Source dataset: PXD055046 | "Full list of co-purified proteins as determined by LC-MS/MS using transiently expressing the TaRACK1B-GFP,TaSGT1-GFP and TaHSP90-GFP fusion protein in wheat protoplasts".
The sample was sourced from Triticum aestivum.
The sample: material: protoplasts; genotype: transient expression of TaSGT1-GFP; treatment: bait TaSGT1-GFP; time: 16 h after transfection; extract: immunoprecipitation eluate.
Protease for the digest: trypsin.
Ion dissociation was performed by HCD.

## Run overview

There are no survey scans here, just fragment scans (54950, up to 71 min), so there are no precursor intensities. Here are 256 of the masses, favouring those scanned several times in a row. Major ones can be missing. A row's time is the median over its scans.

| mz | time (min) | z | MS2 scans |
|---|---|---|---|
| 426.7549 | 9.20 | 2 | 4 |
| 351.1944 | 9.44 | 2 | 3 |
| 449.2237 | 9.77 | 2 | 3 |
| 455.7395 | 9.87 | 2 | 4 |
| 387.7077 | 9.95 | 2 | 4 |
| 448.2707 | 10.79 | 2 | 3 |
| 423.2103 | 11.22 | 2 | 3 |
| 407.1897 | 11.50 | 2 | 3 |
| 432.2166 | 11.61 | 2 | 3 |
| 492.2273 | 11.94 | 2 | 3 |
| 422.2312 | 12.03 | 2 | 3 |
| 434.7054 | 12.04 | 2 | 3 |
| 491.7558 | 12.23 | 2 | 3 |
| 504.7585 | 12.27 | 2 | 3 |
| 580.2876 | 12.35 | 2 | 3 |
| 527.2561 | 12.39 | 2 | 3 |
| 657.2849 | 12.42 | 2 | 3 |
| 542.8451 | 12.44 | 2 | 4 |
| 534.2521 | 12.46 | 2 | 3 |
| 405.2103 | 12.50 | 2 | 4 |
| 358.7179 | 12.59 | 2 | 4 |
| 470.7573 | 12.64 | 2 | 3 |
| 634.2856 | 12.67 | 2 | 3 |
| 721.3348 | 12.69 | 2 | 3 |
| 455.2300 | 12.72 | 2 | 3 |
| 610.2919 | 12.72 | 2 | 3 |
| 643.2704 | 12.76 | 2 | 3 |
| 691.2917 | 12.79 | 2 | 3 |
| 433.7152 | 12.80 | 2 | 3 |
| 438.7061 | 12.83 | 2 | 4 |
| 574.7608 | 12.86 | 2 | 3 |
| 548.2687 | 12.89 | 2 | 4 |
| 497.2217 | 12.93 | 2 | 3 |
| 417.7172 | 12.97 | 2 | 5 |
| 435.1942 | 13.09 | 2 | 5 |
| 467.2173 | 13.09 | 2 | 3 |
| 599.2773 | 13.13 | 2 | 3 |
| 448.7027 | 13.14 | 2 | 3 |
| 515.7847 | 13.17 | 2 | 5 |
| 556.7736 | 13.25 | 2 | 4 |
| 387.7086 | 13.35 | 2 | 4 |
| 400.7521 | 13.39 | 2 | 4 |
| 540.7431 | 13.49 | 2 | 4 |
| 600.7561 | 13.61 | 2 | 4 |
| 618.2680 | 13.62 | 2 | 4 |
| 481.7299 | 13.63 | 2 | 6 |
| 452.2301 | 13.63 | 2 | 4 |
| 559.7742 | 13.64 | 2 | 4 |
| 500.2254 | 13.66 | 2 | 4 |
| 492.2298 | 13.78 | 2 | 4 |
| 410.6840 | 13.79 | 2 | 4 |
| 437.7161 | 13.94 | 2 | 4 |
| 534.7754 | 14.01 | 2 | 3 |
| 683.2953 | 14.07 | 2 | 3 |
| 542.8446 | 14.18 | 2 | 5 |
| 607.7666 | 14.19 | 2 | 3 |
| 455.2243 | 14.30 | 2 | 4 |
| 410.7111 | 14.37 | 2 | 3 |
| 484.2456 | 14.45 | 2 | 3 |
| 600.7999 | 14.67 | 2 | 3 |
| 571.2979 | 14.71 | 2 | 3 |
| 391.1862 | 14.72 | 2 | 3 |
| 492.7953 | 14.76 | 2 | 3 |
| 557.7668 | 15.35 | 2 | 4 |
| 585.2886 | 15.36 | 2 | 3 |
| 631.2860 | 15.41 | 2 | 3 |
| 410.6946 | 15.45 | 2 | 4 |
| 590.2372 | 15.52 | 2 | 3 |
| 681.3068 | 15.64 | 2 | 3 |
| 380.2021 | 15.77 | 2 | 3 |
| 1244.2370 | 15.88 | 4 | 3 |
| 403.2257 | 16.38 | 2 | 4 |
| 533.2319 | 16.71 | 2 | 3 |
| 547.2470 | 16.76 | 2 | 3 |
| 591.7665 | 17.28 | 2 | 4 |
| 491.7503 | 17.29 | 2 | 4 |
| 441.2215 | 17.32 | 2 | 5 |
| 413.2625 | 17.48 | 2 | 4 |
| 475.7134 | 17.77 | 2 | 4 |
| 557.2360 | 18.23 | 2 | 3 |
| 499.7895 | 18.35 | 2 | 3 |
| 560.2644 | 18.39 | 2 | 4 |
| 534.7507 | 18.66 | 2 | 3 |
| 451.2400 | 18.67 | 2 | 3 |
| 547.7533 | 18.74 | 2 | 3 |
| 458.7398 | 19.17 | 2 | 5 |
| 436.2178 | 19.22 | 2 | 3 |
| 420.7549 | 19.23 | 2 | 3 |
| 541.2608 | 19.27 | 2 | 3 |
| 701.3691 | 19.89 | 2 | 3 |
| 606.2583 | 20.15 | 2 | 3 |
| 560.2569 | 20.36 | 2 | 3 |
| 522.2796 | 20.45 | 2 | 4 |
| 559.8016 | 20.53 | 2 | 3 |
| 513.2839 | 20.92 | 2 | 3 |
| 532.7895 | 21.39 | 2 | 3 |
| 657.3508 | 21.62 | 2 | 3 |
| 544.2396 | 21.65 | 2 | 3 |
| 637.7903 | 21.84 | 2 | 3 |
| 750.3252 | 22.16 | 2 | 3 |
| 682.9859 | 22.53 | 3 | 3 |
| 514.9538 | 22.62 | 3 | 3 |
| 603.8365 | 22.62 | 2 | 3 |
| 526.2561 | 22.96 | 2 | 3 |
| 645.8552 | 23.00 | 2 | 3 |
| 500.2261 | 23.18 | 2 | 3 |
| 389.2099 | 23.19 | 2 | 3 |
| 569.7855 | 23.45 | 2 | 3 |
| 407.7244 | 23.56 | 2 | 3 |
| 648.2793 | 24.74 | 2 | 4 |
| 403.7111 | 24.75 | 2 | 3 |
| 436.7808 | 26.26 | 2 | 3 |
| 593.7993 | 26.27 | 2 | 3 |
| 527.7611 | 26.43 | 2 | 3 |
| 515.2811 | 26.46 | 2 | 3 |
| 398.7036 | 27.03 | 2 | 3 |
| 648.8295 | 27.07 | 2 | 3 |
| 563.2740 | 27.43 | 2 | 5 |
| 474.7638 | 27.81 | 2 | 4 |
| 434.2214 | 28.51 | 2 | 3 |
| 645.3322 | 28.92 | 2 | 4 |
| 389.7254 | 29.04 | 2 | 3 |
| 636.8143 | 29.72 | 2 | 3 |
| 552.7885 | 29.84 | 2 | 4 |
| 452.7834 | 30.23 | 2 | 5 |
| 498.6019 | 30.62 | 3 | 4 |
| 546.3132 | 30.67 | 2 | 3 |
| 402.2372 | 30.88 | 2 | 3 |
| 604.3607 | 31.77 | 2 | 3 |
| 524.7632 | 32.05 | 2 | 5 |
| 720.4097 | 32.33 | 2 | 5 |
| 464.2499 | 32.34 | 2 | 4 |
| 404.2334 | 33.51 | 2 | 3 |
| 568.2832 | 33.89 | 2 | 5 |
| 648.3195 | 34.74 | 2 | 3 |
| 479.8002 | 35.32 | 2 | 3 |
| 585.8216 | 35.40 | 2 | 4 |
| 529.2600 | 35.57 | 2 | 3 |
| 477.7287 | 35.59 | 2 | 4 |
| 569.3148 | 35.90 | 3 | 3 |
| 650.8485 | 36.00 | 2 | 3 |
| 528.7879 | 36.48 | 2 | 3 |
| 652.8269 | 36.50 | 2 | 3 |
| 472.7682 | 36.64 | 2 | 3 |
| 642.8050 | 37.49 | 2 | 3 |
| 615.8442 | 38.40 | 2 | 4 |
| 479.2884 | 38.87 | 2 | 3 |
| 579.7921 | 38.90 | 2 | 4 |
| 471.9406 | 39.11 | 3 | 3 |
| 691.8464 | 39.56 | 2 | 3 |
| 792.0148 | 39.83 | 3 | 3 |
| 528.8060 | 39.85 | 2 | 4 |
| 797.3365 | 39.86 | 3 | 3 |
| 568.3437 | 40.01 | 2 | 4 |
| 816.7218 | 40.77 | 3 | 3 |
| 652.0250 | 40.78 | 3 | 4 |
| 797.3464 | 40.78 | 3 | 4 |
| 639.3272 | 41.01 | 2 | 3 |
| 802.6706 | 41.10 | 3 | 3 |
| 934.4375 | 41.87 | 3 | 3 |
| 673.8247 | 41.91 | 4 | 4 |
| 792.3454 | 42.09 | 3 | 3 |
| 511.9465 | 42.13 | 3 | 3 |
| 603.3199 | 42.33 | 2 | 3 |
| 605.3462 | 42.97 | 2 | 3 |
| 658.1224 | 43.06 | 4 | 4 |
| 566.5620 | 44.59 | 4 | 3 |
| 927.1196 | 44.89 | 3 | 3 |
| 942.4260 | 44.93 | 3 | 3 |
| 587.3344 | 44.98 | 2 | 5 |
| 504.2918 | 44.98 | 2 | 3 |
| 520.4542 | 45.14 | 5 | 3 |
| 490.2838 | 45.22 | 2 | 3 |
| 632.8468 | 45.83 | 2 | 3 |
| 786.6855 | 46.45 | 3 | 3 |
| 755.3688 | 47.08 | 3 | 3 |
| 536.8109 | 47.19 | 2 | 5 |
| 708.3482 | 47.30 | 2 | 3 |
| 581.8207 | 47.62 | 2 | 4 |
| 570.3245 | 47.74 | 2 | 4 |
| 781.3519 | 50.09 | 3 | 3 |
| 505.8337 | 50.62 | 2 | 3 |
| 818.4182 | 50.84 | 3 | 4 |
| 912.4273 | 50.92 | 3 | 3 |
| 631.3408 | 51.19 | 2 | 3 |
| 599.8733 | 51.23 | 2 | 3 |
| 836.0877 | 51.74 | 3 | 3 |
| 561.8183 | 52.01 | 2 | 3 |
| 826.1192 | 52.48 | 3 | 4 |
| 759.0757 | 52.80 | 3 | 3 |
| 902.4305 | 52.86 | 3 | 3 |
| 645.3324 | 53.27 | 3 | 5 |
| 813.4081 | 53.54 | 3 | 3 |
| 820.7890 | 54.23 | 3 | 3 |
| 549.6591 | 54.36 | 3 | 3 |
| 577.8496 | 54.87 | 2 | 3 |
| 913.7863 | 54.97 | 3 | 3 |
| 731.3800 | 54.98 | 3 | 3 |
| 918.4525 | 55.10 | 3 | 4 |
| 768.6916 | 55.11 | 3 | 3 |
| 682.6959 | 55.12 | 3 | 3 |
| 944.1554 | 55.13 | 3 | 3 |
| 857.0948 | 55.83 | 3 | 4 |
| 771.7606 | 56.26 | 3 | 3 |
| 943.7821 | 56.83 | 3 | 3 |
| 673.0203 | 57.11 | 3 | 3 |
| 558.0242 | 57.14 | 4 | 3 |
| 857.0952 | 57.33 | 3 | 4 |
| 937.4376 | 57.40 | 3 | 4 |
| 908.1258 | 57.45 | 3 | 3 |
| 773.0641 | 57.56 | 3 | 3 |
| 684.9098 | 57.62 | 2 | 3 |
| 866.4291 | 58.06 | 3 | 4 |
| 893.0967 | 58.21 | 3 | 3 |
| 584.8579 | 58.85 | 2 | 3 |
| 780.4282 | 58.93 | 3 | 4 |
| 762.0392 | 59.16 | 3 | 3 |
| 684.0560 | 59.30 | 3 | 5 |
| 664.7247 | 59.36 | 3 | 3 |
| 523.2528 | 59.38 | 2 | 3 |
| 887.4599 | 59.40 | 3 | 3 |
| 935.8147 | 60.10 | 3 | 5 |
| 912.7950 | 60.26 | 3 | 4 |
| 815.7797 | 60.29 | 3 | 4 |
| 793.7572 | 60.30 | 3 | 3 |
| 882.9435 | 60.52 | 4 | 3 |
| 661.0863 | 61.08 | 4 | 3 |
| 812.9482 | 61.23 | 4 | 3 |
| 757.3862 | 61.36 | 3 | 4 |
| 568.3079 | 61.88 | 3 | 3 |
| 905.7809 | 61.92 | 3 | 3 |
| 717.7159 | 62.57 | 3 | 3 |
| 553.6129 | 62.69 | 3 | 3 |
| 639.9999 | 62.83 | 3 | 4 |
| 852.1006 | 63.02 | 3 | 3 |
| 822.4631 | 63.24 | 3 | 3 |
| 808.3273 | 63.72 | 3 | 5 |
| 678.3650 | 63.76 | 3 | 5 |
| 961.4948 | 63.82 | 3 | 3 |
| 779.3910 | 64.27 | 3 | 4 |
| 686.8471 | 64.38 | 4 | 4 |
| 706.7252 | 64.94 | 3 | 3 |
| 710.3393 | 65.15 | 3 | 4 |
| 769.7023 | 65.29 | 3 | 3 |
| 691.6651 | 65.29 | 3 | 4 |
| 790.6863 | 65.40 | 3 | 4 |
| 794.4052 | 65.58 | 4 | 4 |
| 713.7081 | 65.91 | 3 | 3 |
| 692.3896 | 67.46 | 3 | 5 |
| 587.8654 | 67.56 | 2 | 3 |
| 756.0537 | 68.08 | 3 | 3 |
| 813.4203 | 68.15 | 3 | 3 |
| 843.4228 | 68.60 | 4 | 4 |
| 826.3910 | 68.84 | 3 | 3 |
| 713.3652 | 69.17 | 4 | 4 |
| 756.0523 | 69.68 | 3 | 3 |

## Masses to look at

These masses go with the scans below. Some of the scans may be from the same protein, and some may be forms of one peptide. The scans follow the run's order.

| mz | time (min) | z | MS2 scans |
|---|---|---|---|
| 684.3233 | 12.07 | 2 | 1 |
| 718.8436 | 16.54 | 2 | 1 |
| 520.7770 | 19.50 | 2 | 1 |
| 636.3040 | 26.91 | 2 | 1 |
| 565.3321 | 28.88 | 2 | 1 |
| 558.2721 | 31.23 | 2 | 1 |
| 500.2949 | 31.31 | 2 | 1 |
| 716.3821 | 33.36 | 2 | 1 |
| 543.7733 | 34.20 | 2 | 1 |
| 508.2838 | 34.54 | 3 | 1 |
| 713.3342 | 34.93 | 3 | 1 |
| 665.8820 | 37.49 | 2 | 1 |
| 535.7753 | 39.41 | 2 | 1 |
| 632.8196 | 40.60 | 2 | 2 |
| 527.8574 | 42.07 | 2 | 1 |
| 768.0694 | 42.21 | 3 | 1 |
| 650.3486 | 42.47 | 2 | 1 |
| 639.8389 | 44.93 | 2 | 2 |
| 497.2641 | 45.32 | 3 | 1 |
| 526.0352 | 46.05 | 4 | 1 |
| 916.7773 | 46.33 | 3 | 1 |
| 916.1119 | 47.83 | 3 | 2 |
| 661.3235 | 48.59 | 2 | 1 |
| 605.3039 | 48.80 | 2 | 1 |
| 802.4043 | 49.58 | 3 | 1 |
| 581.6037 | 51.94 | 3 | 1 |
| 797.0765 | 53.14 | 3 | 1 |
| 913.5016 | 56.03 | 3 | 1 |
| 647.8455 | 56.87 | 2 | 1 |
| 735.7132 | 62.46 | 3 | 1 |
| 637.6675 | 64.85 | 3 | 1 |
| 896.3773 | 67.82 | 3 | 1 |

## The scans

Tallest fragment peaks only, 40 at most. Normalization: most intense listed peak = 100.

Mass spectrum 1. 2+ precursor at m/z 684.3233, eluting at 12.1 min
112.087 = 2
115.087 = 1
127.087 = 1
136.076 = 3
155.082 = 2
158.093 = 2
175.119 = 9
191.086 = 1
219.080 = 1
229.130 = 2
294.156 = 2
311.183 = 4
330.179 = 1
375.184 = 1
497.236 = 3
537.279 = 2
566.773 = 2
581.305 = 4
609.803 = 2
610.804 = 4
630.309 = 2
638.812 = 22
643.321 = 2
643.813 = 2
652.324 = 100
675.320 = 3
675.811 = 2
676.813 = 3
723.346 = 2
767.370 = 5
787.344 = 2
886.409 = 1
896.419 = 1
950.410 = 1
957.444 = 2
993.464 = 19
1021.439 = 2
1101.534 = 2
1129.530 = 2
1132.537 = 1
Marked peaks: y1 +R 175.119, y5 581.305, y7 +GE 767.370, y8 +E 896.419, y9 +P 993.464, y9++ 497.236, y11++ +AR 610.804, b2 +M[Oxidation]A 219.080, b3 +R 375.184, b7 787.344, b8 +Y 950.410, b9 +A 1021.439, y1-NH3 158.093, y2-NH3 229.130, y3-NH3 330.179, y10-NH3 1132.537, y10-NH3++ 566.773, b2-CH4SO 155.082, b3-CH4SO 311.183, b5-CH4SO 537.279, b7-CH4SO 723.346, b8-CH4SO 886.409, b9-CH4SO 957.444, b11-CH4SO 1129.530, a2 191.086, p-CH4SO++ 652.324, p-H2O++ 675.320, p-NH3++ 675.811, immonium R-NH3 112.087, immonium Y 136.076
Plausible peptides:
1. M[Oxidation]ARPEGEYATAR, 75%

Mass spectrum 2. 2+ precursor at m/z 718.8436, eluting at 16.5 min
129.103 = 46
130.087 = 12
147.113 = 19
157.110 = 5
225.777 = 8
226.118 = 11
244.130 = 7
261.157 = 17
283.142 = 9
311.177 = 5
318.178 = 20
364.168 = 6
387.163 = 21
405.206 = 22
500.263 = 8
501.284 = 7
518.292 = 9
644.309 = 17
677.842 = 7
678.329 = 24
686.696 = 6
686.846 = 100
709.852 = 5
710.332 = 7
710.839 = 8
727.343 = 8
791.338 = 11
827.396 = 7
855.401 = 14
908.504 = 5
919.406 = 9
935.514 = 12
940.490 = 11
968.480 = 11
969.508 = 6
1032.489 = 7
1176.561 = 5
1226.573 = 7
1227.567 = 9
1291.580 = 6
Marked peaks: y1 +K 147.113, y2 +N 261.157, y3 +G 318.178, y4 +S 405.206, y5 +L 518.292, b3 +RDD 387.163, b6 +LSG 644.309, b7 +M[Oxidation] 791.338, b8 +Q 919.406, b9 +L 1032.489, y1-H2O 129.103, y1-NH3 130.087, y2-NH3 244.130, b7-CH4SO 727.343, b8-CH4SO 855.401, b9-CH4SO 968.480, b12-CH4SO 1226.573, p-CH4SO++ 686.846, p-H2O++ 709.852, p-NH3++ 710.332, p-NH3++ isotope 710.839, b12-CH4SO isotope 1227.567
Plausible peptides:
1. RDDLSGM[Oxidation]QLSGNK, 50%
2. RDDISGM[Oxidation]QLSGNK, 50%
These differ only by I and L, which have the same mass.
Source protein: D-cysteine desulfhydrase (CFC21_093855, A0A9R1LLU9)

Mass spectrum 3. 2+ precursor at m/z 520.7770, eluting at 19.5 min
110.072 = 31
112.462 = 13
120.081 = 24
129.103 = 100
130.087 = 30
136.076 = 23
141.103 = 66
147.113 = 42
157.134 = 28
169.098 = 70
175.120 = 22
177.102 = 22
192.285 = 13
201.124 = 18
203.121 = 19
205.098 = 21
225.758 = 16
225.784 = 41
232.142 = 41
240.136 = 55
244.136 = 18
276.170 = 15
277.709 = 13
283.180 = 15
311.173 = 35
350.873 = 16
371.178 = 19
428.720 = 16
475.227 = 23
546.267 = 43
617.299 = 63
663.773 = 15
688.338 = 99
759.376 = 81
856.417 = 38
Marked peaks: y1 +R 175.120, y2 +G 232.142, y5 +AGD 475.227, y6 +A 546.267, y7 +A 617.299, y8 +A 688.338, y9 +A 759.376, y10 +P 856.417, y10++ 428.720, a2 157.134, internal APA 240.136, internal APAA 311.173
Plausible peptides:
1. LAPAAAAAGDGR, 99%
Source protein: TBCC domain-containing protein 1 (CFC21_083059, A0A9R1I755)

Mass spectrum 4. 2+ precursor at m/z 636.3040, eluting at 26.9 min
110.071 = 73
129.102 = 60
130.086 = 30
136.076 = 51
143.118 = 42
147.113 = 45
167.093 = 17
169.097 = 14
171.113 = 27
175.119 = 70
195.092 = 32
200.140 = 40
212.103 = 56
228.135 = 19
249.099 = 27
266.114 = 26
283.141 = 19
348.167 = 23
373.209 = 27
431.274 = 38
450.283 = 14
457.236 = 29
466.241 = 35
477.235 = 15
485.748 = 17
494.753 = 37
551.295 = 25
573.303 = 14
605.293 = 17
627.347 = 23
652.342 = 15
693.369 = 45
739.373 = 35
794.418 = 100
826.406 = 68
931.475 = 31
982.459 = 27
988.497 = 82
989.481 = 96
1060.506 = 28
Marked peaks: y1 +R 175.119, y5 652.342, y6 +S 739.373, y7 +S 826.406, y9 +AY 1060.506, b2 +NP 212.103, b3 +A 283.141, b3-NH3 266.114, immonium Y 136.076
Plausible peptides:
1. NPAYSSYINSR, 99%
Source protein: Bifunctional inhibitor/plant lipid transfer protein/seed storage helical domain-containing protein (CFC21_011364, A0A9R1DMZ2)

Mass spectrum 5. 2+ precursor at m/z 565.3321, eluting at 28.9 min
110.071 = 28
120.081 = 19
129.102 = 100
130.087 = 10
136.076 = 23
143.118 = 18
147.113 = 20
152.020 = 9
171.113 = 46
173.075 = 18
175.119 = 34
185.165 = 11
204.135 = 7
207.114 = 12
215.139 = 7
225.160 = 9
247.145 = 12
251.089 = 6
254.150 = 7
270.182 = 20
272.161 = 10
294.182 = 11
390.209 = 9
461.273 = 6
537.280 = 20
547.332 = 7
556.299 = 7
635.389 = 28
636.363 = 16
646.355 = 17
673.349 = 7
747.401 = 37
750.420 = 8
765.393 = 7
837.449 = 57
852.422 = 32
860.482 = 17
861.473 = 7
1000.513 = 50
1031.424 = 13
Marked peaks: y1 +K 147.113, y2 +G 204.135, y5 +SGI 461.273, y8 +GGA 646.355, y9 +T 747.401, y10 +I 860.482, b2 +VA 171.113, b3 +V 270.182, y1-H2O 129.102, y1-NH3 130.087, a2 143.118, internal ITG-H2O 254.150, internal ITG 272.161
Plausible peptides:
1. VAVITGGASGIGK, 95%
Source protein: Sex determination protein tasselseed-2 (CFC21_028265, A0A9R1EQE5)

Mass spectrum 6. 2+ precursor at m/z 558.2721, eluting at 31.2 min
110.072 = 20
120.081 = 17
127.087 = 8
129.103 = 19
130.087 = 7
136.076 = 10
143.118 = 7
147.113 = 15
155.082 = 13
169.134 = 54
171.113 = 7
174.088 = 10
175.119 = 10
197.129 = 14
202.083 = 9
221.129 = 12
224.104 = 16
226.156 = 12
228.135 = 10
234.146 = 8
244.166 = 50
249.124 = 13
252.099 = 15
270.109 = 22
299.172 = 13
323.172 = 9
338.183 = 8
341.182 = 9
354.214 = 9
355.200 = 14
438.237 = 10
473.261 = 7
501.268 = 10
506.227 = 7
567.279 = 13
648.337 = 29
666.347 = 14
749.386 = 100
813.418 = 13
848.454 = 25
Marked peaks: y1 +K 147.113, y2 +S 234.146, y4 +GF 438.237, y5 +E 567.279, y6 +V 666.347, y7 +F 813.418, b2 +NS 202.083, y1-H2O 129.103, y1-NH3 130.087, y6-H2O 648.337, a2 174.088, immonium F 120.081
Plausible peptides:
1. NSTFVEGFSK, 99%
Source protein: TBCC domain-containing protein 1 (CFC21_083059, A0A9R1I755)

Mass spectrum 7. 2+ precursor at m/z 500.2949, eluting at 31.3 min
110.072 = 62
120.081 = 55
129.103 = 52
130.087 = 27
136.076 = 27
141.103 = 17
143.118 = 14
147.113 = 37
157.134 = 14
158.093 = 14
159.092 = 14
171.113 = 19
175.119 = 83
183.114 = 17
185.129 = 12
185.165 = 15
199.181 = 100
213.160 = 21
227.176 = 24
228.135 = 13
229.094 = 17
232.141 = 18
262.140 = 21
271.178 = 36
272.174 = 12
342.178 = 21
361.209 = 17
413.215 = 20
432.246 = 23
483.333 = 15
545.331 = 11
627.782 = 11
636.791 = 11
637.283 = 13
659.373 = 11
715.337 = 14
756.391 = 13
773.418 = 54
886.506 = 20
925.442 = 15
Marked peaks: y1 +K 147.113, y2 +D 262.140, y3 +V 361.209, y4 +A 432.246, y5 +L 545.331, y6 +N 659.373, y7 +N 773.418, y8 +L 886.506, b2 +LL 227.176, y1-H2O 129.103, y1-NH3 130.087, y7-NH3 756.391, a2 199.181, internal LNN 342.178, internal NNLA 413.215
Plausible peptides:
1. LLNNLAVDK, 99%
Source protein: Selenoprotein O (LOC123156134, A0A3B6SJQ1)

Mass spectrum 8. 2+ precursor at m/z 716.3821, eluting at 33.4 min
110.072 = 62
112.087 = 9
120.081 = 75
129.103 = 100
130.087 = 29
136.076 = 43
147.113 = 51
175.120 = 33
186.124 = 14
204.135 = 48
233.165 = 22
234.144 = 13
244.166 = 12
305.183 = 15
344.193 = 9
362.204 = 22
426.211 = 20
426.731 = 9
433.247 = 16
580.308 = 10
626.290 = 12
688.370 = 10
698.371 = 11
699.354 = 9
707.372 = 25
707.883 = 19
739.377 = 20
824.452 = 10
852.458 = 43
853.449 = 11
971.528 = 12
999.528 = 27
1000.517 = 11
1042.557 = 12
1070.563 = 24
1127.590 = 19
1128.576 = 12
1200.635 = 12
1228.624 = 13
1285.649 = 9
Marked peaks: y1 +K 147.113, y2 +G 204.135, y3 +T 305.183, y4 +G 362.204, y5 +A 433.247, y6 +F 580.308, b4 426.211, b6 +AE 626.290, b7 +I 739.377, b8 +L 852.458, b8++ 426.731, b9 +F 999.528, b10 +A 1070.563, b11 +G 1127.590, b12 +T 1228.624, b13 +G 1285.649, y1-H2O 129.103, y1-NH3 130.087, y2-H2O 186.124, y4-H2O 344.193, a9 971.528, a12 1200.635, p-H2O++ 707.372, immonium R-NH3 112.087, immonium F 120.081
Plausible peptides:
1. RPGDAEILFAGTGK, 99%
Source protein: UDP-glucose 4-epimerase (A0A3B6LLH4)

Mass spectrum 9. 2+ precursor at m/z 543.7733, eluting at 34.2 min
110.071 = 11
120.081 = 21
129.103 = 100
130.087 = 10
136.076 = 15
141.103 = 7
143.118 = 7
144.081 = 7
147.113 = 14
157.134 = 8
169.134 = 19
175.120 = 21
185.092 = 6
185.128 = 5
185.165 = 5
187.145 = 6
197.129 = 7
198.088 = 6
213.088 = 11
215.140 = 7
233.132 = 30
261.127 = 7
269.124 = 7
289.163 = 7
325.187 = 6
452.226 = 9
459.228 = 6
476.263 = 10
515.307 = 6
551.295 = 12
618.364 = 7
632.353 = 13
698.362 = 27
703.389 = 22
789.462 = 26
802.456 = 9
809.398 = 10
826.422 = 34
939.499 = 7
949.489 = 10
Marked peaks: y1 +R 175.120, y3 +NY 452.226, y4 +V 551.295, y5 +F 698.362, y6 +Q 826.422, y7 +L 939.499, b2 +M[Oxidation]L 261.127, y6-NH3 809.398, b2-CH4SO 197.129, b3-CH4SO 325.187, a2 233.132, immonium F 120.081, immonium Y 136.076
Plausible peptides:
1. M[Oxidation]LQFVNYR, 99%
Source protein: Small nuclear ribonucleoprotein-associated protein (CFC21_016779, A0A9R1J1Q6)

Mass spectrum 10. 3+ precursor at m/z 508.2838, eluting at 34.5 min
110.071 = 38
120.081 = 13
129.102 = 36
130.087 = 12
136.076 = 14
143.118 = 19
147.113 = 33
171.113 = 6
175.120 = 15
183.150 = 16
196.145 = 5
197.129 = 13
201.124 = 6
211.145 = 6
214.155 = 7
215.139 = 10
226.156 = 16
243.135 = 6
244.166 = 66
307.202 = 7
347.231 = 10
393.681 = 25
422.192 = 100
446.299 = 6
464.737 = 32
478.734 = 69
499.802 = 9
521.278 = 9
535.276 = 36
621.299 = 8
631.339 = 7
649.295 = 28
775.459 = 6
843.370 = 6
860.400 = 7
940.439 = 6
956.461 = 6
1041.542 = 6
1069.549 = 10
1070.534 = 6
Marked peaks: y1 +K 147.113, y2 +P 244.166, b5 649.295, b6++ +H 393.681, b7 +G 843.370, b7++ 422.192, b8 +L 956.461, b8++ 478.734, b9 +L 1069.549, b9++ 535.276, y1-H2O 129.102, y1-NH3 130.087, y2-H2O 226.156, b11-H2O++ 631.339, a5 621.299, a9 1041.542, internal GL-CO 143.118, internal GL 171.113, internal LP-CO 183.150, internal LP 211.145, immonium H 110.071, immonium F 120.081
Plausible peptides:
1. RESFEHGLLPIPK, 99%
Source protein: TBCC domain-containing protein 1 (CFC21_099110, A0A9R1N1J8)

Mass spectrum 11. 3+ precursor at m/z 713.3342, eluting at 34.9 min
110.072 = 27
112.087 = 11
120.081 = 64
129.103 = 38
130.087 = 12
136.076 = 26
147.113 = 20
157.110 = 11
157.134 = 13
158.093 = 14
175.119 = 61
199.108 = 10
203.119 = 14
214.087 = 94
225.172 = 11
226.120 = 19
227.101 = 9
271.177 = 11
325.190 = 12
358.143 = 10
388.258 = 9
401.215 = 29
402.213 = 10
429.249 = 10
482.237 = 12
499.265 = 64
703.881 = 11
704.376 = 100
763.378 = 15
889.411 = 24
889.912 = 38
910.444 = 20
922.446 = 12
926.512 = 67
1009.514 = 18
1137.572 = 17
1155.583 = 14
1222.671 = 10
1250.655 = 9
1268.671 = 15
Marked peaks: y1 +K 147.113, y3 +LQ 388.258, y16++ 922.446, y1-H2O 129.103, y1-NH3 130.087, immonium H 110.072, immonium F 120.081, immonium Y 136.076
Plausible peptides:
1. FM[Oxidation]PSQADEEAHQLSYLQK, 60%
Source protein: TBCC domain-containing protein 1 (CFC21_099110, A0A9R1N1J8), if the peptide is right

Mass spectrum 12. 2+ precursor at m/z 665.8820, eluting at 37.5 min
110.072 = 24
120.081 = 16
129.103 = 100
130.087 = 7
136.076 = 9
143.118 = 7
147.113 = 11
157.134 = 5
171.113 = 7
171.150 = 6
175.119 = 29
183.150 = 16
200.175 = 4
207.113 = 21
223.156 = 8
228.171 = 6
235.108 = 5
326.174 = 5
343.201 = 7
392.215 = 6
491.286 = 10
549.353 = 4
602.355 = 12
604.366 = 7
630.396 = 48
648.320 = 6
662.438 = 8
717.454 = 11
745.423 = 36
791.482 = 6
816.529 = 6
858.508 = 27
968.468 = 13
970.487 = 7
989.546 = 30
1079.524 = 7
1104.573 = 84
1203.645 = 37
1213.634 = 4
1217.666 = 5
Marked peaks: y1 +K 147.113, y4 +GTS 392.215, y5 +V 491.286, y6 +I 604.366, y7 +L 717.454, y8 +V 816.529, y12 1217.666, b2 +IG 171.113, y1-H2O 129.103, y1-NH3 130.087, a2 143.118
Plausible peptides:
1. IGSEQVLIVGTSK, 90%
Source protein: DNA damage-binding protein 1 (CAMPLR22A2D_LOCUS2411, A0A9R1JFN2)
Another precursor seems to contribute: KVDMLDGVTVVR, charge 2, m/z 666.37; its peaks: y1 175.119, b2 228.171, b3 343.201, y6 630.396, y7 745.423, y8 858.508, y9 989.546, y10 1104.573, y11 1203.645

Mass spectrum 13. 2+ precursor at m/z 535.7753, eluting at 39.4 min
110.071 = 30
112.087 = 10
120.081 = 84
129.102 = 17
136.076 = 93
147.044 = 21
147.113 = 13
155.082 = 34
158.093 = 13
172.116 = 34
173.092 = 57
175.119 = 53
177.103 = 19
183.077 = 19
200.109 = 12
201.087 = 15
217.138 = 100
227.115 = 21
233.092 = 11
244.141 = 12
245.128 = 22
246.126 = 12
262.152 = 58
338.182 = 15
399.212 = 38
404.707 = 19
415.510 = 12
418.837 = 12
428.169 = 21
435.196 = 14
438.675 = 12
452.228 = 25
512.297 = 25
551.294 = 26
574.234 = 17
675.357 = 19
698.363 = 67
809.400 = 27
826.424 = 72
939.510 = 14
Against scan 9, this peptide measures about 16.00 Da lighter. Shared peaks include that scan's y1, y3, y4, y5, y6 and y7.
Marked peaks: y1 +R 175.119, y2 +Y 338.182, y3 +N 452.228, y4 +V 551.294, y5 +F 698.363, y6 +Q 826.424, y7 +L 939.510, y1-NH3 158.093, y3-NH3 435.196, y6-NH3 809.400, a2 217.138, immonium R-NH3 112.087, immonium F 120.081, immonium Y 136.076
Plausible peptides:
1. MLQFVNYR, 99%
Source protein: Small nuclear ribonucleoprotein-associated protein (CFC21_016779, A0A9R1J1Q6)

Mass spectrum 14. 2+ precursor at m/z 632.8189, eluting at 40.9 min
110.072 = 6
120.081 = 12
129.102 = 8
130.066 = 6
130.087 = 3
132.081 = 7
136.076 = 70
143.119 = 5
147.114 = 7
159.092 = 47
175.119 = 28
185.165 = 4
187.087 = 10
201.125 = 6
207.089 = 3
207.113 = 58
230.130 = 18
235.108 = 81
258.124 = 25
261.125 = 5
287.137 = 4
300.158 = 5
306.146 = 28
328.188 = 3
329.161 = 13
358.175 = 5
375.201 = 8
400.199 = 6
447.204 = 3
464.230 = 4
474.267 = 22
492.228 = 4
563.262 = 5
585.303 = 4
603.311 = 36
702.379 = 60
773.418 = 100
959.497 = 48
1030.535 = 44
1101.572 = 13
Marked peaks: y1 +R 175.119, y3 +AE 375.201, y4 +V 474.267, y5 +E 603.311, y6 +V 702.379, y7 +A 773.418, y8 +W 959.497, y9 +A 1030.535, y10 +A 1101.572, b2 +YA 235.108, b3 +A 306.146, b4 +W 492.228, b5 +A 563.262, y2-NH3 287.137, y3-NH3 358.175, y5-H2O 585.303, a2 207.113, a4 464.230, internal AW-CO 230.130, internal AW 258.124, internal AVE 300.158, internal VEV 328.188, internal AAW 329.161, internal AAWA 400.199, immonium Y 136.076, immonium W 159.092
Plausible peptides:
1. YAAWAVEVAER, 99%
Source protein: Selenoprotein O (LOC123156134, A0A3B6SJQ1)

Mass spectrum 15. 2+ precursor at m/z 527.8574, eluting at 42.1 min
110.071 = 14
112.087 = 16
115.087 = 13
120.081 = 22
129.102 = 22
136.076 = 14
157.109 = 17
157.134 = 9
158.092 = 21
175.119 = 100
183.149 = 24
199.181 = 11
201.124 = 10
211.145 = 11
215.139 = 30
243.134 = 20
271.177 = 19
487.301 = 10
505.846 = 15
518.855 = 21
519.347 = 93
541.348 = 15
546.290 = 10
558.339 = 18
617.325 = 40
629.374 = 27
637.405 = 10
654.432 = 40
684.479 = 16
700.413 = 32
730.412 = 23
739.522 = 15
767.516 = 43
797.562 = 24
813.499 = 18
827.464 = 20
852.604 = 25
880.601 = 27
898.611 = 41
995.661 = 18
Marked peaks: y1 +R 175.119, y6 684.479, y7 +L 797.562, y8 +T 898.611, b5 541.348, b5++ 271.177, b6 +L 654.432, b7 +L 767.516, b8 +L 880.601, y1-H2O 157.109, y1-NH3 158.092, b6-NH3 637.405, a7 739.522, a8 852.604, p-H2O++ 518.855, p-NH3++ 519.347, internal TL 215.139, immonium R-NH3 112.087
Plausible peptides:
1. RTLGLLLLR, 99%
Source protein: Small nuclear ribonucleoprotein-associated protein (CFC21_016779, A0A9R1J1Q6)
Another precursor seems to contribute: LDPLALEER, charge 2, m/z 528.29; its peaks: y4 546.290, y5 617.325, y6 730.412, y7 827.464

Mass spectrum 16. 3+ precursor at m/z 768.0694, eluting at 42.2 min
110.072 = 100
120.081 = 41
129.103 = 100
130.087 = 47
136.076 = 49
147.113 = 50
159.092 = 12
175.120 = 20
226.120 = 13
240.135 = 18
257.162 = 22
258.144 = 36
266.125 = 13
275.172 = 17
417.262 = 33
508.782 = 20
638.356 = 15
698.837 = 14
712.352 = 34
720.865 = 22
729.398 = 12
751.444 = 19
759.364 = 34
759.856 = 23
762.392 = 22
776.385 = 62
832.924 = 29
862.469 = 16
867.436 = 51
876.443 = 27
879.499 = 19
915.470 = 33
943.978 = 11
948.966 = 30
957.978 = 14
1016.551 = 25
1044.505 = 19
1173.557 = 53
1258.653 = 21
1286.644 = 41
Marked peaks: y1 +K 147.113, y2 +Q 275.172, y5 +SYL 638.356, y6 +L 751.444, y7 +Q 879.499, y8 +H 1016.551, y8++ 508.782, b3 +RFI 417.262, b6 +PSQ 729.398, b8 +AD 915.470, b9 +E 1044.505, b10 +E 1173.557, b11 +I 1286.644, b12++ +H 712.352, b13++ +Q 776.385, b14++ +L 832.924, b15++ +S 876.443, b16++ +Y 957.978, y1-H2O 129.103, y1-NH3 130.087, y2-H2O 257.162, y2-NH3 258.144, y7-NH3 862.469, b15-H2O++ 867.436, b16-H2O++ 948.966, a11 1258.653, p-NH3+++ 762.392, internal HQ 266.125, immonium H 110.072, immonium F 120.081, immonium Y 136.076
Plausible peptides:
1. RFIPSQADEEIHQLSYLQK, 99%
Source protein: TBCC domain-containing protein 1 (CFC21_083059, A0A9R1I755)

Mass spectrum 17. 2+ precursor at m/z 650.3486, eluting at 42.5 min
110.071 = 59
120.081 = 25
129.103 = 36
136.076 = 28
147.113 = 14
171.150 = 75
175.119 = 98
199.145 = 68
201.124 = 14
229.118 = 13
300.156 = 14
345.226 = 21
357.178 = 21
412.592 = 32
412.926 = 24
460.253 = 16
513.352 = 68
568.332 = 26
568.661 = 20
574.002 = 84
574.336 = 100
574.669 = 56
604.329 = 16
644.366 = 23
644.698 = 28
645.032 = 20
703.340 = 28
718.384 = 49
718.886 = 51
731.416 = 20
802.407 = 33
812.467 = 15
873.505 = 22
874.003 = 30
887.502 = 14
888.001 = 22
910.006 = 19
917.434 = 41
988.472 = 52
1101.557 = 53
Marked peaks: y1 +R 175.119, y3 +LG 345.226, y4 +D 460.253, y6 +QD 703.340, y7 +V 802.407, y8 +D 917.434, y9 +A 988.472, y10 +L 1101.557, b2 +VV 199.145, a2 171.150, internal LAD 300.156
Plausible peptides:
1. VVLADVQDDLGR, 99%
Source protein: Sex determination protein tasselseed-2 (CFC21_028265, A0A9R1EQE5)

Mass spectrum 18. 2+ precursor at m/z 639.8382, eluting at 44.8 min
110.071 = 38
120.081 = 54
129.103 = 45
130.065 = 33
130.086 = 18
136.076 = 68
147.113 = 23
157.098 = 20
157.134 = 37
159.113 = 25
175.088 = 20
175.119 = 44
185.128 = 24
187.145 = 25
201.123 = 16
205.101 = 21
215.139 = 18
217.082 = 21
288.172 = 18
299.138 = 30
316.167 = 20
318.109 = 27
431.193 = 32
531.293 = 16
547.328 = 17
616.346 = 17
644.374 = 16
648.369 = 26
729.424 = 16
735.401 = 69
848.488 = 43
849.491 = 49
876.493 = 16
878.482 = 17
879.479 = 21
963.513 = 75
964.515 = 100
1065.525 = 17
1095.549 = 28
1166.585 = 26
Marked peaks: y1 +R 175.119, y5 531.293, y6 +L 644.374, y8 +SF 878.482, b2 +IA 185.128, a2 157.134, immonium F 120.081
Plausible peptides:
1. IASESFLADVAR, 90%
Source protein: mitogen-activated protein kinase kinase (LOC123145816, A0A3B6QJ87)

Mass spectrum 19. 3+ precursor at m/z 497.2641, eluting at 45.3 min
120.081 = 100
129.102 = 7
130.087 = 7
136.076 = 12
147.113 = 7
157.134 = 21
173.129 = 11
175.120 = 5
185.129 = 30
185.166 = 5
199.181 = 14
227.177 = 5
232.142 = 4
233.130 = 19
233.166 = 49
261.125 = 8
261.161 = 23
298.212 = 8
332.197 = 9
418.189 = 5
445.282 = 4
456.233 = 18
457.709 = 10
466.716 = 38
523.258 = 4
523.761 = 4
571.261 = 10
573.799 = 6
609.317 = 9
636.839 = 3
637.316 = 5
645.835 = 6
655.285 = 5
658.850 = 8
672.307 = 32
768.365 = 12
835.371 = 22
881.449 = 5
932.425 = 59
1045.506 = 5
Marked peaks: no ion series assigned
Plausible peptides: no peptide assigned

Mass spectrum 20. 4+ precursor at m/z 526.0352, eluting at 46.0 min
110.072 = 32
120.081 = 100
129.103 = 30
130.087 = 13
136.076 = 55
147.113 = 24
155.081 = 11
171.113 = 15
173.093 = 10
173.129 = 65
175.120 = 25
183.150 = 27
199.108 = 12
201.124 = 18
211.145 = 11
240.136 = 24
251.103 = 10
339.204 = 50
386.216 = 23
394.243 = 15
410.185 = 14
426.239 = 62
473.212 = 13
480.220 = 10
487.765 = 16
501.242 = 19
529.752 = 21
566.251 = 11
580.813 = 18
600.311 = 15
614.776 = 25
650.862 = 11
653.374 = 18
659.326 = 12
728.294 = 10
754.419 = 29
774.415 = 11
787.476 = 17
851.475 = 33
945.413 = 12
Marked peaks: y1 +R 175.120, y5 659.326, y8 +GND 945.413, y8++ 473.212, y9++ +L 529.752, b2 +LS 201.124, a2 173.129, immonium H 110.072, immonium F 120.081
Plausible peptides:
1. LSLHPLTAPILGNDHAEFR, 90%
Source protein: DNA damage-binding protein 1 (CAMPLR22A2D_LOCUS2411, A0A9R1JFN2)

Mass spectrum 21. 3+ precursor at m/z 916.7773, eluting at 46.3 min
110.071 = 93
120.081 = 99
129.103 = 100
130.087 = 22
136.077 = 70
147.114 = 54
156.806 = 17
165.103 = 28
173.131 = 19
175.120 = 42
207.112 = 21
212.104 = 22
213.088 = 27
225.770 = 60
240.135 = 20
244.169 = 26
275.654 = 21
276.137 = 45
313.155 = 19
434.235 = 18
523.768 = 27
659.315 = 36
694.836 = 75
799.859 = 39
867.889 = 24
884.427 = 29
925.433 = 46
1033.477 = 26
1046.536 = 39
Marked peaks: no ion series assigned
Plausible peptides: unknown

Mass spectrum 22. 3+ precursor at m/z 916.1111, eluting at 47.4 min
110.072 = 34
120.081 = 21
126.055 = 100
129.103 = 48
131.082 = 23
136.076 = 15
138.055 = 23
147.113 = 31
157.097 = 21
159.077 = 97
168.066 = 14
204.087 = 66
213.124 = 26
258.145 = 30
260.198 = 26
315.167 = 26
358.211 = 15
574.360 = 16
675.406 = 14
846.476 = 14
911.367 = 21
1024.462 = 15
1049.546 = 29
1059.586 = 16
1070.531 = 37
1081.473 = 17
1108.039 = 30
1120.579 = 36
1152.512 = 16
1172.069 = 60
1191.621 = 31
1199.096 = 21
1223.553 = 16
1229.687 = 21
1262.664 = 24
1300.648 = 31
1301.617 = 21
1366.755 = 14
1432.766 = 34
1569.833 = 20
Marked peaks: no ion series assigned
Plausible peptides: no confident match

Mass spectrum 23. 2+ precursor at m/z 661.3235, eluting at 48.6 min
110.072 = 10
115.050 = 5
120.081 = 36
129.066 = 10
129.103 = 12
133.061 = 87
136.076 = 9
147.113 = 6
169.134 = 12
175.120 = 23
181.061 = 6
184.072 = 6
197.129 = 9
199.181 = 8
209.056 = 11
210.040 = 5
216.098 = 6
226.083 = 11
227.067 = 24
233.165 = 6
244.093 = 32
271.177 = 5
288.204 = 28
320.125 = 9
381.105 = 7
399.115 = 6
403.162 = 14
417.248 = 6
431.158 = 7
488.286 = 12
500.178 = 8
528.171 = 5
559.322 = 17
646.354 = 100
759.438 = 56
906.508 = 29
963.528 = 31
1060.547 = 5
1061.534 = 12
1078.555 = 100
Marked peaks: y1 +R 175.120, y2 +L 288.204, y3 +E 417.248, y4 +A 488.286, y5 +A 559.322, y6 +S 646.354, y7 +I 759.438, y8 +F 906.508, y9 +G 963.528, y10 +D 1078.555, b2 +DQ 244.093, y2-NH3 271.177, y10-H2O 1060.547, y10-NH3 1061.534, b2-H2O 226.083, b2-NH3 227.067, b4-NH3 399.115, a2 216.098, internal DGF 320.125, immonium F 120.081
Plausible peptides:
1. DQDGFISAAELR, 99%
Source protein: Calmodulin (P04464)

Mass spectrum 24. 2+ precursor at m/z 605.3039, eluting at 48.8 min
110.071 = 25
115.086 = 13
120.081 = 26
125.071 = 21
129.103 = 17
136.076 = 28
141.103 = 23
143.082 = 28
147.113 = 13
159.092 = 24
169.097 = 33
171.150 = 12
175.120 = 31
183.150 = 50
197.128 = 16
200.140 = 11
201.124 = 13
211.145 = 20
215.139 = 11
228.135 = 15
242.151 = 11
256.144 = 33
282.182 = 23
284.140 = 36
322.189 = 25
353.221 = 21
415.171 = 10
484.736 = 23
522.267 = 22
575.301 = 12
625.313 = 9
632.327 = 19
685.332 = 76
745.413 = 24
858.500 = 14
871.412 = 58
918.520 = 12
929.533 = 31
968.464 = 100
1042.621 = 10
Marked peaks: y1 +R 175.120, y2 +F 322.189, y4 +AE 522.267, y5 +Y 685.332, y6 +W 871.412, y7 +P 968.464, y7++ 484.736, b2 +AA 143.082, b3 +V 242.151, b2-H2O 125.071, a2 115.086, internal VP 197.128, internal PW-CO 256.144, internal PW 284.140, immonium F 120.081, immonium Y 136.076, immonium W 159.092
Plausible peptides:
1. AAVPWYAEFR, 99%
Source protein: heme oxygenase (biliverdin-producing) (CFC21_110193, A0A9R1MMH4)
Another precursor seems to contribute: APIAILGAEIDK, charge 2, m/z 605.86; its peaks: y1 147.113, b2 169.097, b3 282.182, b4 353.221, y5 575.301, y6 632.327, y7 745.413, y8 858.500, y9 929.533, y10 1042.621

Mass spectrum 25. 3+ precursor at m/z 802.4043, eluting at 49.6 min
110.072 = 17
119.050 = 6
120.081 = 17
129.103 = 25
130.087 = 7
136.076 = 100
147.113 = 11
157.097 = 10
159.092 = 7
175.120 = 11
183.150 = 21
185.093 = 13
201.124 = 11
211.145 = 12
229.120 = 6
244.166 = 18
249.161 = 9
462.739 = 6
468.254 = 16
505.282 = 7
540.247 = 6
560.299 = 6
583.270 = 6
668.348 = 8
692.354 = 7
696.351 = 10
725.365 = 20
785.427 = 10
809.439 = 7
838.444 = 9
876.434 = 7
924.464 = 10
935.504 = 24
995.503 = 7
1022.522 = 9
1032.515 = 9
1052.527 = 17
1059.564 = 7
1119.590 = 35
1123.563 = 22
Marked peaks: y1 +K 147.113, y2 +P 244.166, y5 +GGF 505.282, y6 +Y 668.348, y7 +G 725.365, y8 +L 838.444, y9 +P 935.504, y9++ 468.254, y10 +S 1022.522, y11 +P 1119.590, y11++ 560.299, b5 583.270, b6 +I 696.351, b7 +I 809.439, b8 +D 924.464, b8++ 462.739, b9 +A 995.503, b10 +G 1052.527, b11 +A 1123.563, b13++ +YP 692.354, y1-H2O 129.103, y1-NH3 130.087, b11-CH4SO 1059.564, internal PS-CO 157.097, internal PL-CO 183.150, internal PS 185.093, internal ID-CO 201.124, internal PL 211.145, internal ID 229.120, immonium H 110.072, immonium F 120.081, immonium Y 136.076
Plausible peptides:
1. AVHQM[Oxidation]IIDAGAYPSPLGYGGFPK, 99%

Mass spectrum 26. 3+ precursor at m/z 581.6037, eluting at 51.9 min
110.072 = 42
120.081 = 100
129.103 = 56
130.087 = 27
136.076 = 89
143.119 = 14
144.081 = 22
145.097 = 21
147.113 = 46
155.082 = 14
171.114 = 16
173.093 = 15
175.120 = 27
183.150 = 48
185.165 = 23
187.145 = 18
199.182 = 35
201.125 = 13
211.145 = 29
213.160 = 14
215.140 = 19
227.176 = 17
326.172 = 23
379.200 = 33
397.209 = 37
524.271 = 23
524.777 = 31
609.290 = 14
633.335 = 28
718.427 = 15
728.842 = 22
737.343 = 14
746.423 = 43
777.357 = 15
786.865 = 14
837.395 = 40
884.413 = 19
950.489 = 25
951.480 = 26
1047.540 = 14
Marked peaks: no ion series assigned
Plausible peptides: unknown

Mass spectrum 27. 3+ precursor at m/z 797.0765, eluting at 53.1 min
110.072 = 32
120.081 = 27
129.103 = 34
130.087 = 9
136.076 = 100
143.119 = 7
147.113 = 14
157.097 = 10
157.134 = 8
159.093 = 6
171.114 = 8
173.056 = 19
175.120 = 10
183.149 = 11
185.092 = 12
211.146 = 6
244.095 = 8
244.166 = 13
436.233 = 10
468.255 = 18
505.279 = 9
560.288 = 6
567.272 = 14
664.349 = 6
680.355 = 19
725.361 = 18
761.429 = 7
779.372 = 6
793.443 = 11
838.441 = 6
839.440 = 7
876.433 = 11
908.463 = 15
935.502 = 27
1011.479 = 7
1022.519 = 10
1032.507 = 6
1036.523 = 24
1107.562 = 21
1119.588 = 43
Relative to scan 25, this peptide measures about 15.98 Da lighter. Shared peaks include that scan's y5, y7, y8, y9, y9++, y10, y11 and y11++. Moved by the same mass: scan 25's b6 to 680.355, b7 to 793.443, b8 to 908.463, b10 to 1036.523, b11 to 1107.562.
Marked peaks: y1 +K 147.113, y2 +P 244.166, y5 +GGF 505.279, y7 +GY 725.361, y8 +L 838.441, y9 +P 935.502, y9++ 468.255, y10 +S 1022.519, y11 +P 1119.588, y11++ 560.288, b2 +AV 171.114, b4 +HQ 436.233, b5 +M 567.272, b6 +I 680.355, b7 +I 793.443, b8 +D 908.463, b10 +AG 1036.523, b11 +A 1107.562, y1-H2O 129.103, y1-NH3 130.087, y20-H2O++ 1032.507, a2 143.119, internal PS-CO 157.097, internal PL-CO 183.149, internal PS 185.092, internal PL 211.146, internal DAG 244.095, immonium H 110.072, immonium F 120.081, immonium Y 136.076, y8 isotope 839.440
Plausible peptides:
1. AVHQMIIDAGAYPSPLGYGGFPK, 90%

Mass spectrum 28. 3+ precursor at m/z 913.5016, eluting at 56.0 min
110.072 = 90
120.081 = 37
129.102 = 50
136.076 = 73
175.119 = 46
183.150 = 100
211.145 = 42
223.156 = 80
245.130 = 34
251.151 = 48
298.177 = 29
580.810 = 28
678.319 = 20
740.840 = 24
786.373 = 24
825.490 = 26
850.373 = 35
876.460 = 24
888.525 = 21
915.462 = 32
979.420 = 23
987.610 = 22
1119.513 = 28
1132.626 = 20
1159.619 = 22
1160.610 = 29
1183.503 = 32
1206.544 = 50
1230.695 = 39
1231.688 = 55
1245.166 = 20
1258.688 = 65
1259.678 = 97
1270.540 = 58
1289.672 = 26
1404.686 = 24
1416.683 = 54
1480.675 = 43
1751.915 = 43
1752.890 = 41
Marked peaks: y1 +R 175.119, y12 1289.672, y13 +D 1404.686, y16 +PLH 1751.915, y16++ 876.460, y22++ 1159.619, b2 +HI 251.151, b9 888.525, b10 +V 987.610, a2 223.156, internal TPV 298.177, immonium H 110.072
Plausible peptides:
1. HIGITPVGLVPLHDSANSDIIVLSDR, 90%
Source protein: DNA damage-binding protein 1 (CAMPLR22A2D_LOCUS2411, A0A9R1JFN2)

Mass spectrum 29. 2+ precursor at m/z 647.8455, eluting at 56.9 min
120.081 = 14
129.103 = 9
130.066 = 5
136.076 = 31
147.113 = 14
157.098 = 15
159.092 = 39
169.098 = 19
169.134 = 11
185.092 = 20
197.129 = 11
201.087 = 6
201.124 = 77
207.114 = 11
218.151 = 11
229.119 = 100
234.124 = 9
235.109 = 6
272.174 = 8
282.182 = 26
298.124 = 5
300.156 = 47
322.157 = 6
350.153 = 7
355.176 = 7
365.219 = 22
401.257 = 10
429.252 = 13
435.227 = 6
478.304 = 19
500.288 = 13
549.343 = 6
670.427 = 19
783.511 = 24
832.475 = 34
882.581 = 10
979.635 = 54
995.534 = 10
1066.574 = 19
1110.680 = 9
Marked peaks: y1 +K 147.113, y2 +A 218.151, y3 +F 365.219, y4 +L 478.304, y5 +A 549.343, y7 +WP 832.475, y8 +Y 995.534, y9 +A 1066.574, b2 +VE 229.119, b3 +A 300.156, y1-H2O 129.103, a2 201.124, internal PA 169.098, internal EA 201.087, internal AY-CO 207.114, internal AY 235.109, internal PAL 282.182, internal YW-CO 322.157, internal YW 350.153, internal WPA 355.176, internal PALF 429.252, internal PALFA 500.288, immonium F 120.081, immonium Y 136.076, immonium W 159.092
Plausible peptides:
1. VEAYWPALFAK, 99%
Source protein: 60S acidic ribosomal protein P1 (CFC21_098223, A0A3B6RH62)

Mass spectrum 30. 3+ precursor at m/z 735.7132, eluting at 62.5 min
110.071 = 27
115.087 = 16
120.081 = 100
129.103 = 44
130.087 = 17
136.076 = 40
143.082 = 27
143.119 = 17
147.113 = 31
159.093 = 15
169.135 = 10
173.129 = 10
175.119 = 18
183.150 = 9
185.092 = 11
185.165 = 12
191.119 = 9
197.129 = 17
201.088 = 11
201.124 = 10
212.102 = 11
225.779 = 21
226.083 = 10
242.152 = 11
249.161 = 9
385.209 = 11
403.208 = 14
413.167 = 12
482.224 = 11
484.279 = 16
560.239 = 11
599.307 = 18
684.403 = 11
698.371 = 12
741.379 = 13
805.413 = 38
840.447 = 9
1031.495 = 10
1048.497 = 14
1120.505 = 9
Marked peaks: y1 +K 147.113, y3++ +FV 197.129, y7 805.413, y7++ 403.208, y9 +EN 1048.497, b2 +AA 143.082, b3 +V 242.152, b8 741.379, b9 +V 840.447, y1-H2O 129.103, y1-NH3 130.087, a2 115.087, internal TV-CO 173.129, internal PS 185.092, internal AE 201.088, internal TV 201.124, internal NP 212.102, internal PSTV 385.209, internal PDAE 413.167, internal PSTVV 484.279, internal PDAEF 560.239, immonium F 120.081
Plausible peptides:
1. AAVDPSTVVVFAENPDAEFVK, 90%
Source protein: Beta-glucosidase (LOC123105032, A0A3B6KPF1)

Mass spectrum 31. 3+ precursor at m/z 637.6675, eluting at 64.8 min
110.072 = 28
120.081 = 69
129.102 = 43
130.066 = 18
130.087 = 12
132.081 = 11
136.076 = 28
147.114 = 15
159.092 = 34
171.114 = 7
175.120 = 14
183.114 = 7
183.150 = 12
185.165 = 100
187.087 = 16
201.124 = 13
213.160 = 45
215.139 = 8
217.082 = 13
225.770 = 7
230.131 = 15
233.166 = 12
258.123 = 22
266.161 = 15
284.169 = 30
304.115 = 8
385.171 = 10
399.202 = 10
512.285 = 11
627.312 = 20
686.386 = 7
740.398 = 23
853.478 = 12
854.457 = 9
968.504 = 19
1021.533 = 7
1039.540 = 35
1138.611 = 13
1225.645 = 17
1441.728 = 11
Marked peaks: y1 +K 147.114, y2 +H 284.169, y3 +D 399.202, y4 +L 512.285, y5 +D 627.312, y6 +L 740.398, y7 +L 853.478, y8 +D 968.504, y9 +A 1039.540, y10 +V 1138.611, y11 +S 1225.645, y13 +SE 1441.728, b2 +LV 213.160, y1-H2O 129.102, y1-NH3 130.087, y2-H2O 266.161, y9-H2O 1021.533, b8-H2O 854.457, a2 185.165, internal VA 171.114, internal SE 217.082, internal AW-CO 230.131, internal AW 258.123, internal SES 304.115, immonium H 110.072, immonium W 159.092
Plausible peptides:
1. LVAWSESVADLLDLDHK, 99%
Source protein: Selenoprotein O (LOC123156134, A0A3B6SJQ1)

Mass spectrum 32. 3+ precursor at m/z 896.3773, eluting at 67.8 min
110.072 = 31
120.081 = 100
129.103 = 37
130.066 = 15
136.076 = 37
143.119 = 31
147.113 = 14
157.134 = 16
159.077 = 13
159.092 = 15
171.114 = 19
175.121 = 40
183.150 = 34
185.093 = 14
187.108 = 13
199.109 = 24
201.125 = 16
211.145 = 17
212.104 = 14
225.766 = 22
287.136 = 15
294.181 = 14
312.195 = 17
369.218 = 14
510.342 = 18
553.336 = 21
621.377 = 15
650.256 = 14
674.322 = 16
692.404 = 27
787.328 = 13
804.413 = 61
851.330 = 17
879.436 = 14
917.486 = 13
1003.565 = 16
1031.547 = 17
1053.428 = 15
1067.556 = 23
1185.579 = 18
Marked peaks: no ion series assigned
Plausible peptides: unassigned

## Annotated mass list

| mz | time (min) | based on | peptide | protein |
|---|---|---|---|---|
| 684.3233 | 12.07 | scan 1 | M[Oxidation]ARPEGEYATAR (uncertain) | - |
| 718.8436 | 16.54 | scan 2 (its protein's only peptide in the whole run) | RDDLSGM[Oxidation]QLSGNK (I or L uncertain) | D-cysteine desulfhydrase (A0A9R1LLU9) (rests on one peptide) |
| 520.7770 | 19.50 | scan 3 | LAPAAAAAGDGR | TBCC domain-containing protein 1 (A0A9R1I755) |
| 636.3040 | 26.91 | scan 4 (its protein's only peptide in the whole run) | NPAYSSYINSR | Bifunctional inhibitor/plant lipid transfer protein/seed storage helical domain-containing protein (A0A9R1DMZ2) (rests on one peptide) |
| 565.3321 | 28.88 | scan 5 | VAVITGGASGIGK | Sex determination protein tasselseed-2 (A0A9R1EQE5) |
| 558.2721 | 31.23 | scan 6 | NSTFVEGFSK | TBCC domain-containing protein 1 (A0A9R1I755) |
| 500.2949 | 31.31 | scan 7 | LLNNLAVDK | Selenoprotein O (A0A3B6SJQ1) |
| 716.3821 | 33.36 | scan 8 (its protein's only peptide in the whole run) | RPGDAEILFAGTGK | UDP-glucose 4-epimerase (A0A3B6LLH4) (rests on one peptide) |
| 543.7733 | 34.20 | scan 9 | M[Oxidation]LQFVNYR | Small nuclear ribonucleoprotein-associated protein (A0A9R1J1Q6) |
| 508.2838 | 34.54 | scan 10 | RESFEHGLLPIPK | TBCC domain-containing protein 1 (A0A9R1N1J8) |
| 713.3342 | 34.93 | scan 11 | FM[Oxidation]PSQADEEAHQLSYLQK (uncertain) | TBCC domain-containing protein 1 (A0A9R1N1J8), if the peptide is right |
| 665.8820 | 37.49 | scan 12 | IGSEQVLIVGTSK | DNA damage-binding protein 1 (A0A9R1JFN2) |
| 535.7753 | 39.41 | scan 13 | MLQFVNYR | Small nuclear ribonucleoprotein-associated protein (A0A9R1J1Q6) |
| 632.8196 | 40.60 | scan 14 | YAAWAVEVAER | Selenoprotein O (A0A3B6SJQ1) |
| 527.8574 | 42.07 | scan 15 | RTLGLLLLR | Small nuclear ribonucleoprotein-associated protein (A0A9R1J1Q6) |
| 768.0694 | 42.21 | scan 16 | RFIPSQADEEIHQLSYLQK | TBCC domain-containing protein 1 (A0A9R1I755) |
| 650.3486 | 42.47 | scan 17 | VVLADVQDDLGR | Sex determination protein tasselseed-2 (A0A9R1EQE5) |
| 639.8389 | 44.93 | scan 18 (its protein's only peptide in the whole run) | IASESFLADVAR | mitogen-activated protein kinase kinase (A0A3B6QJ87) (rests on one peptide) |
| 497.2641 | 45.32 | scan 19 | unlabelled | - |
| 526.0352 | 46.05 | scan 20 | LSLHPLTAPILGNDHAEFR | DNA damage-binding protein 1 (A0A9R1JFN2) |
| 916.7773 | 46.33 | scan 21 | unlabelled | - |
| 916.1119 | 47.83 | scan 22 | unlabelled | - |
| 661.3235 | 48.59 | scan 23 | DQDGFISAAELR | Calmodulin (P04464) |
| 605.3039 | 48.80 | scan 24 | AAVPWYAEFR | heme oxygenase (biliverdin-producing) (A0A9R1MMH4) |
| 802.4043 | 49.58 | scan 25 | AVHQM[Oxidation]IIDAGAYPSPLGYGGFPK | - |
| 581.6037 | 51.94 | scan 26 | unlabelled | - |
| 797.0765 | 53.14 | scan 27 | AVHQMIIDAGAYPSPLGYGGFPK | - |
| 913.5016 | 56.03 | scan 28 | HIGITPVGLVPLHDSANSDIIVLSDR | DNA damage-binding protein 1 (A0A9R1JFN2) |
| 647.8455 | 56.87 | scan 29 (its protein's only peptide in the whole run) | VEAYWPALFAK | 60S acidic ribosomal protein P1 (A0A3B6RH62) (rests on one peptide) |
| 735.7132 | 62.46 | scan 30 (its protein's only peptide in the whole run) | AAVDPSTVVVFAENPDAEFVK | Beta-glucosidase (A0A3B6KPF1) (rests on one peptide) |
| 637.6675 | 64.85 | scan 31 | LVAWSESVADLLDLDHK | Selenoprotein O (A0A3B6SJQ1) |
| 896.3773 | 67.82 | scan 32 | unlabelled | - |

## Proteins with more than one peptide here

- Scans 3, 6 and 16: 3 peptides of TBCC domain-containing protein 1 (CFC21_083059, A0A9R1I755). These scans cover residues 58-69, 170-188 and 314-323 of its 571 residues.
- Scans 5 and 17: 2 peptides of Sex determination protein tasselseed-2 (CFC21_028265, A0A9R1EQE5). These scans cover residues 95-107 and 120-131 of its 357 residues.
- Scans 7, 14 and 31: 3 peptides of Selenoprotein O (LOC123156134, A0A3B6SJQ1). These scans cover residues 122-138, 339-349 and 473-481 of its 618 residues.
- Scans 9, 13 and 15: 2 peptides of Small nuclear ribonucleoprotein-associated protein (CFC21_016779, A0A9R1J1Q6). These scans cover residues 9-16 and 67-75 of its 265 residues.
- Scans 12, 20 and 28: 3 peptides of DNA damage-binding protein 1 (CAMPLR22A2D_LOCUS2411, A0A9R1JFN2). These scans cover residues 823-848, 972-984 and 1281-1299 of its 1361 residues.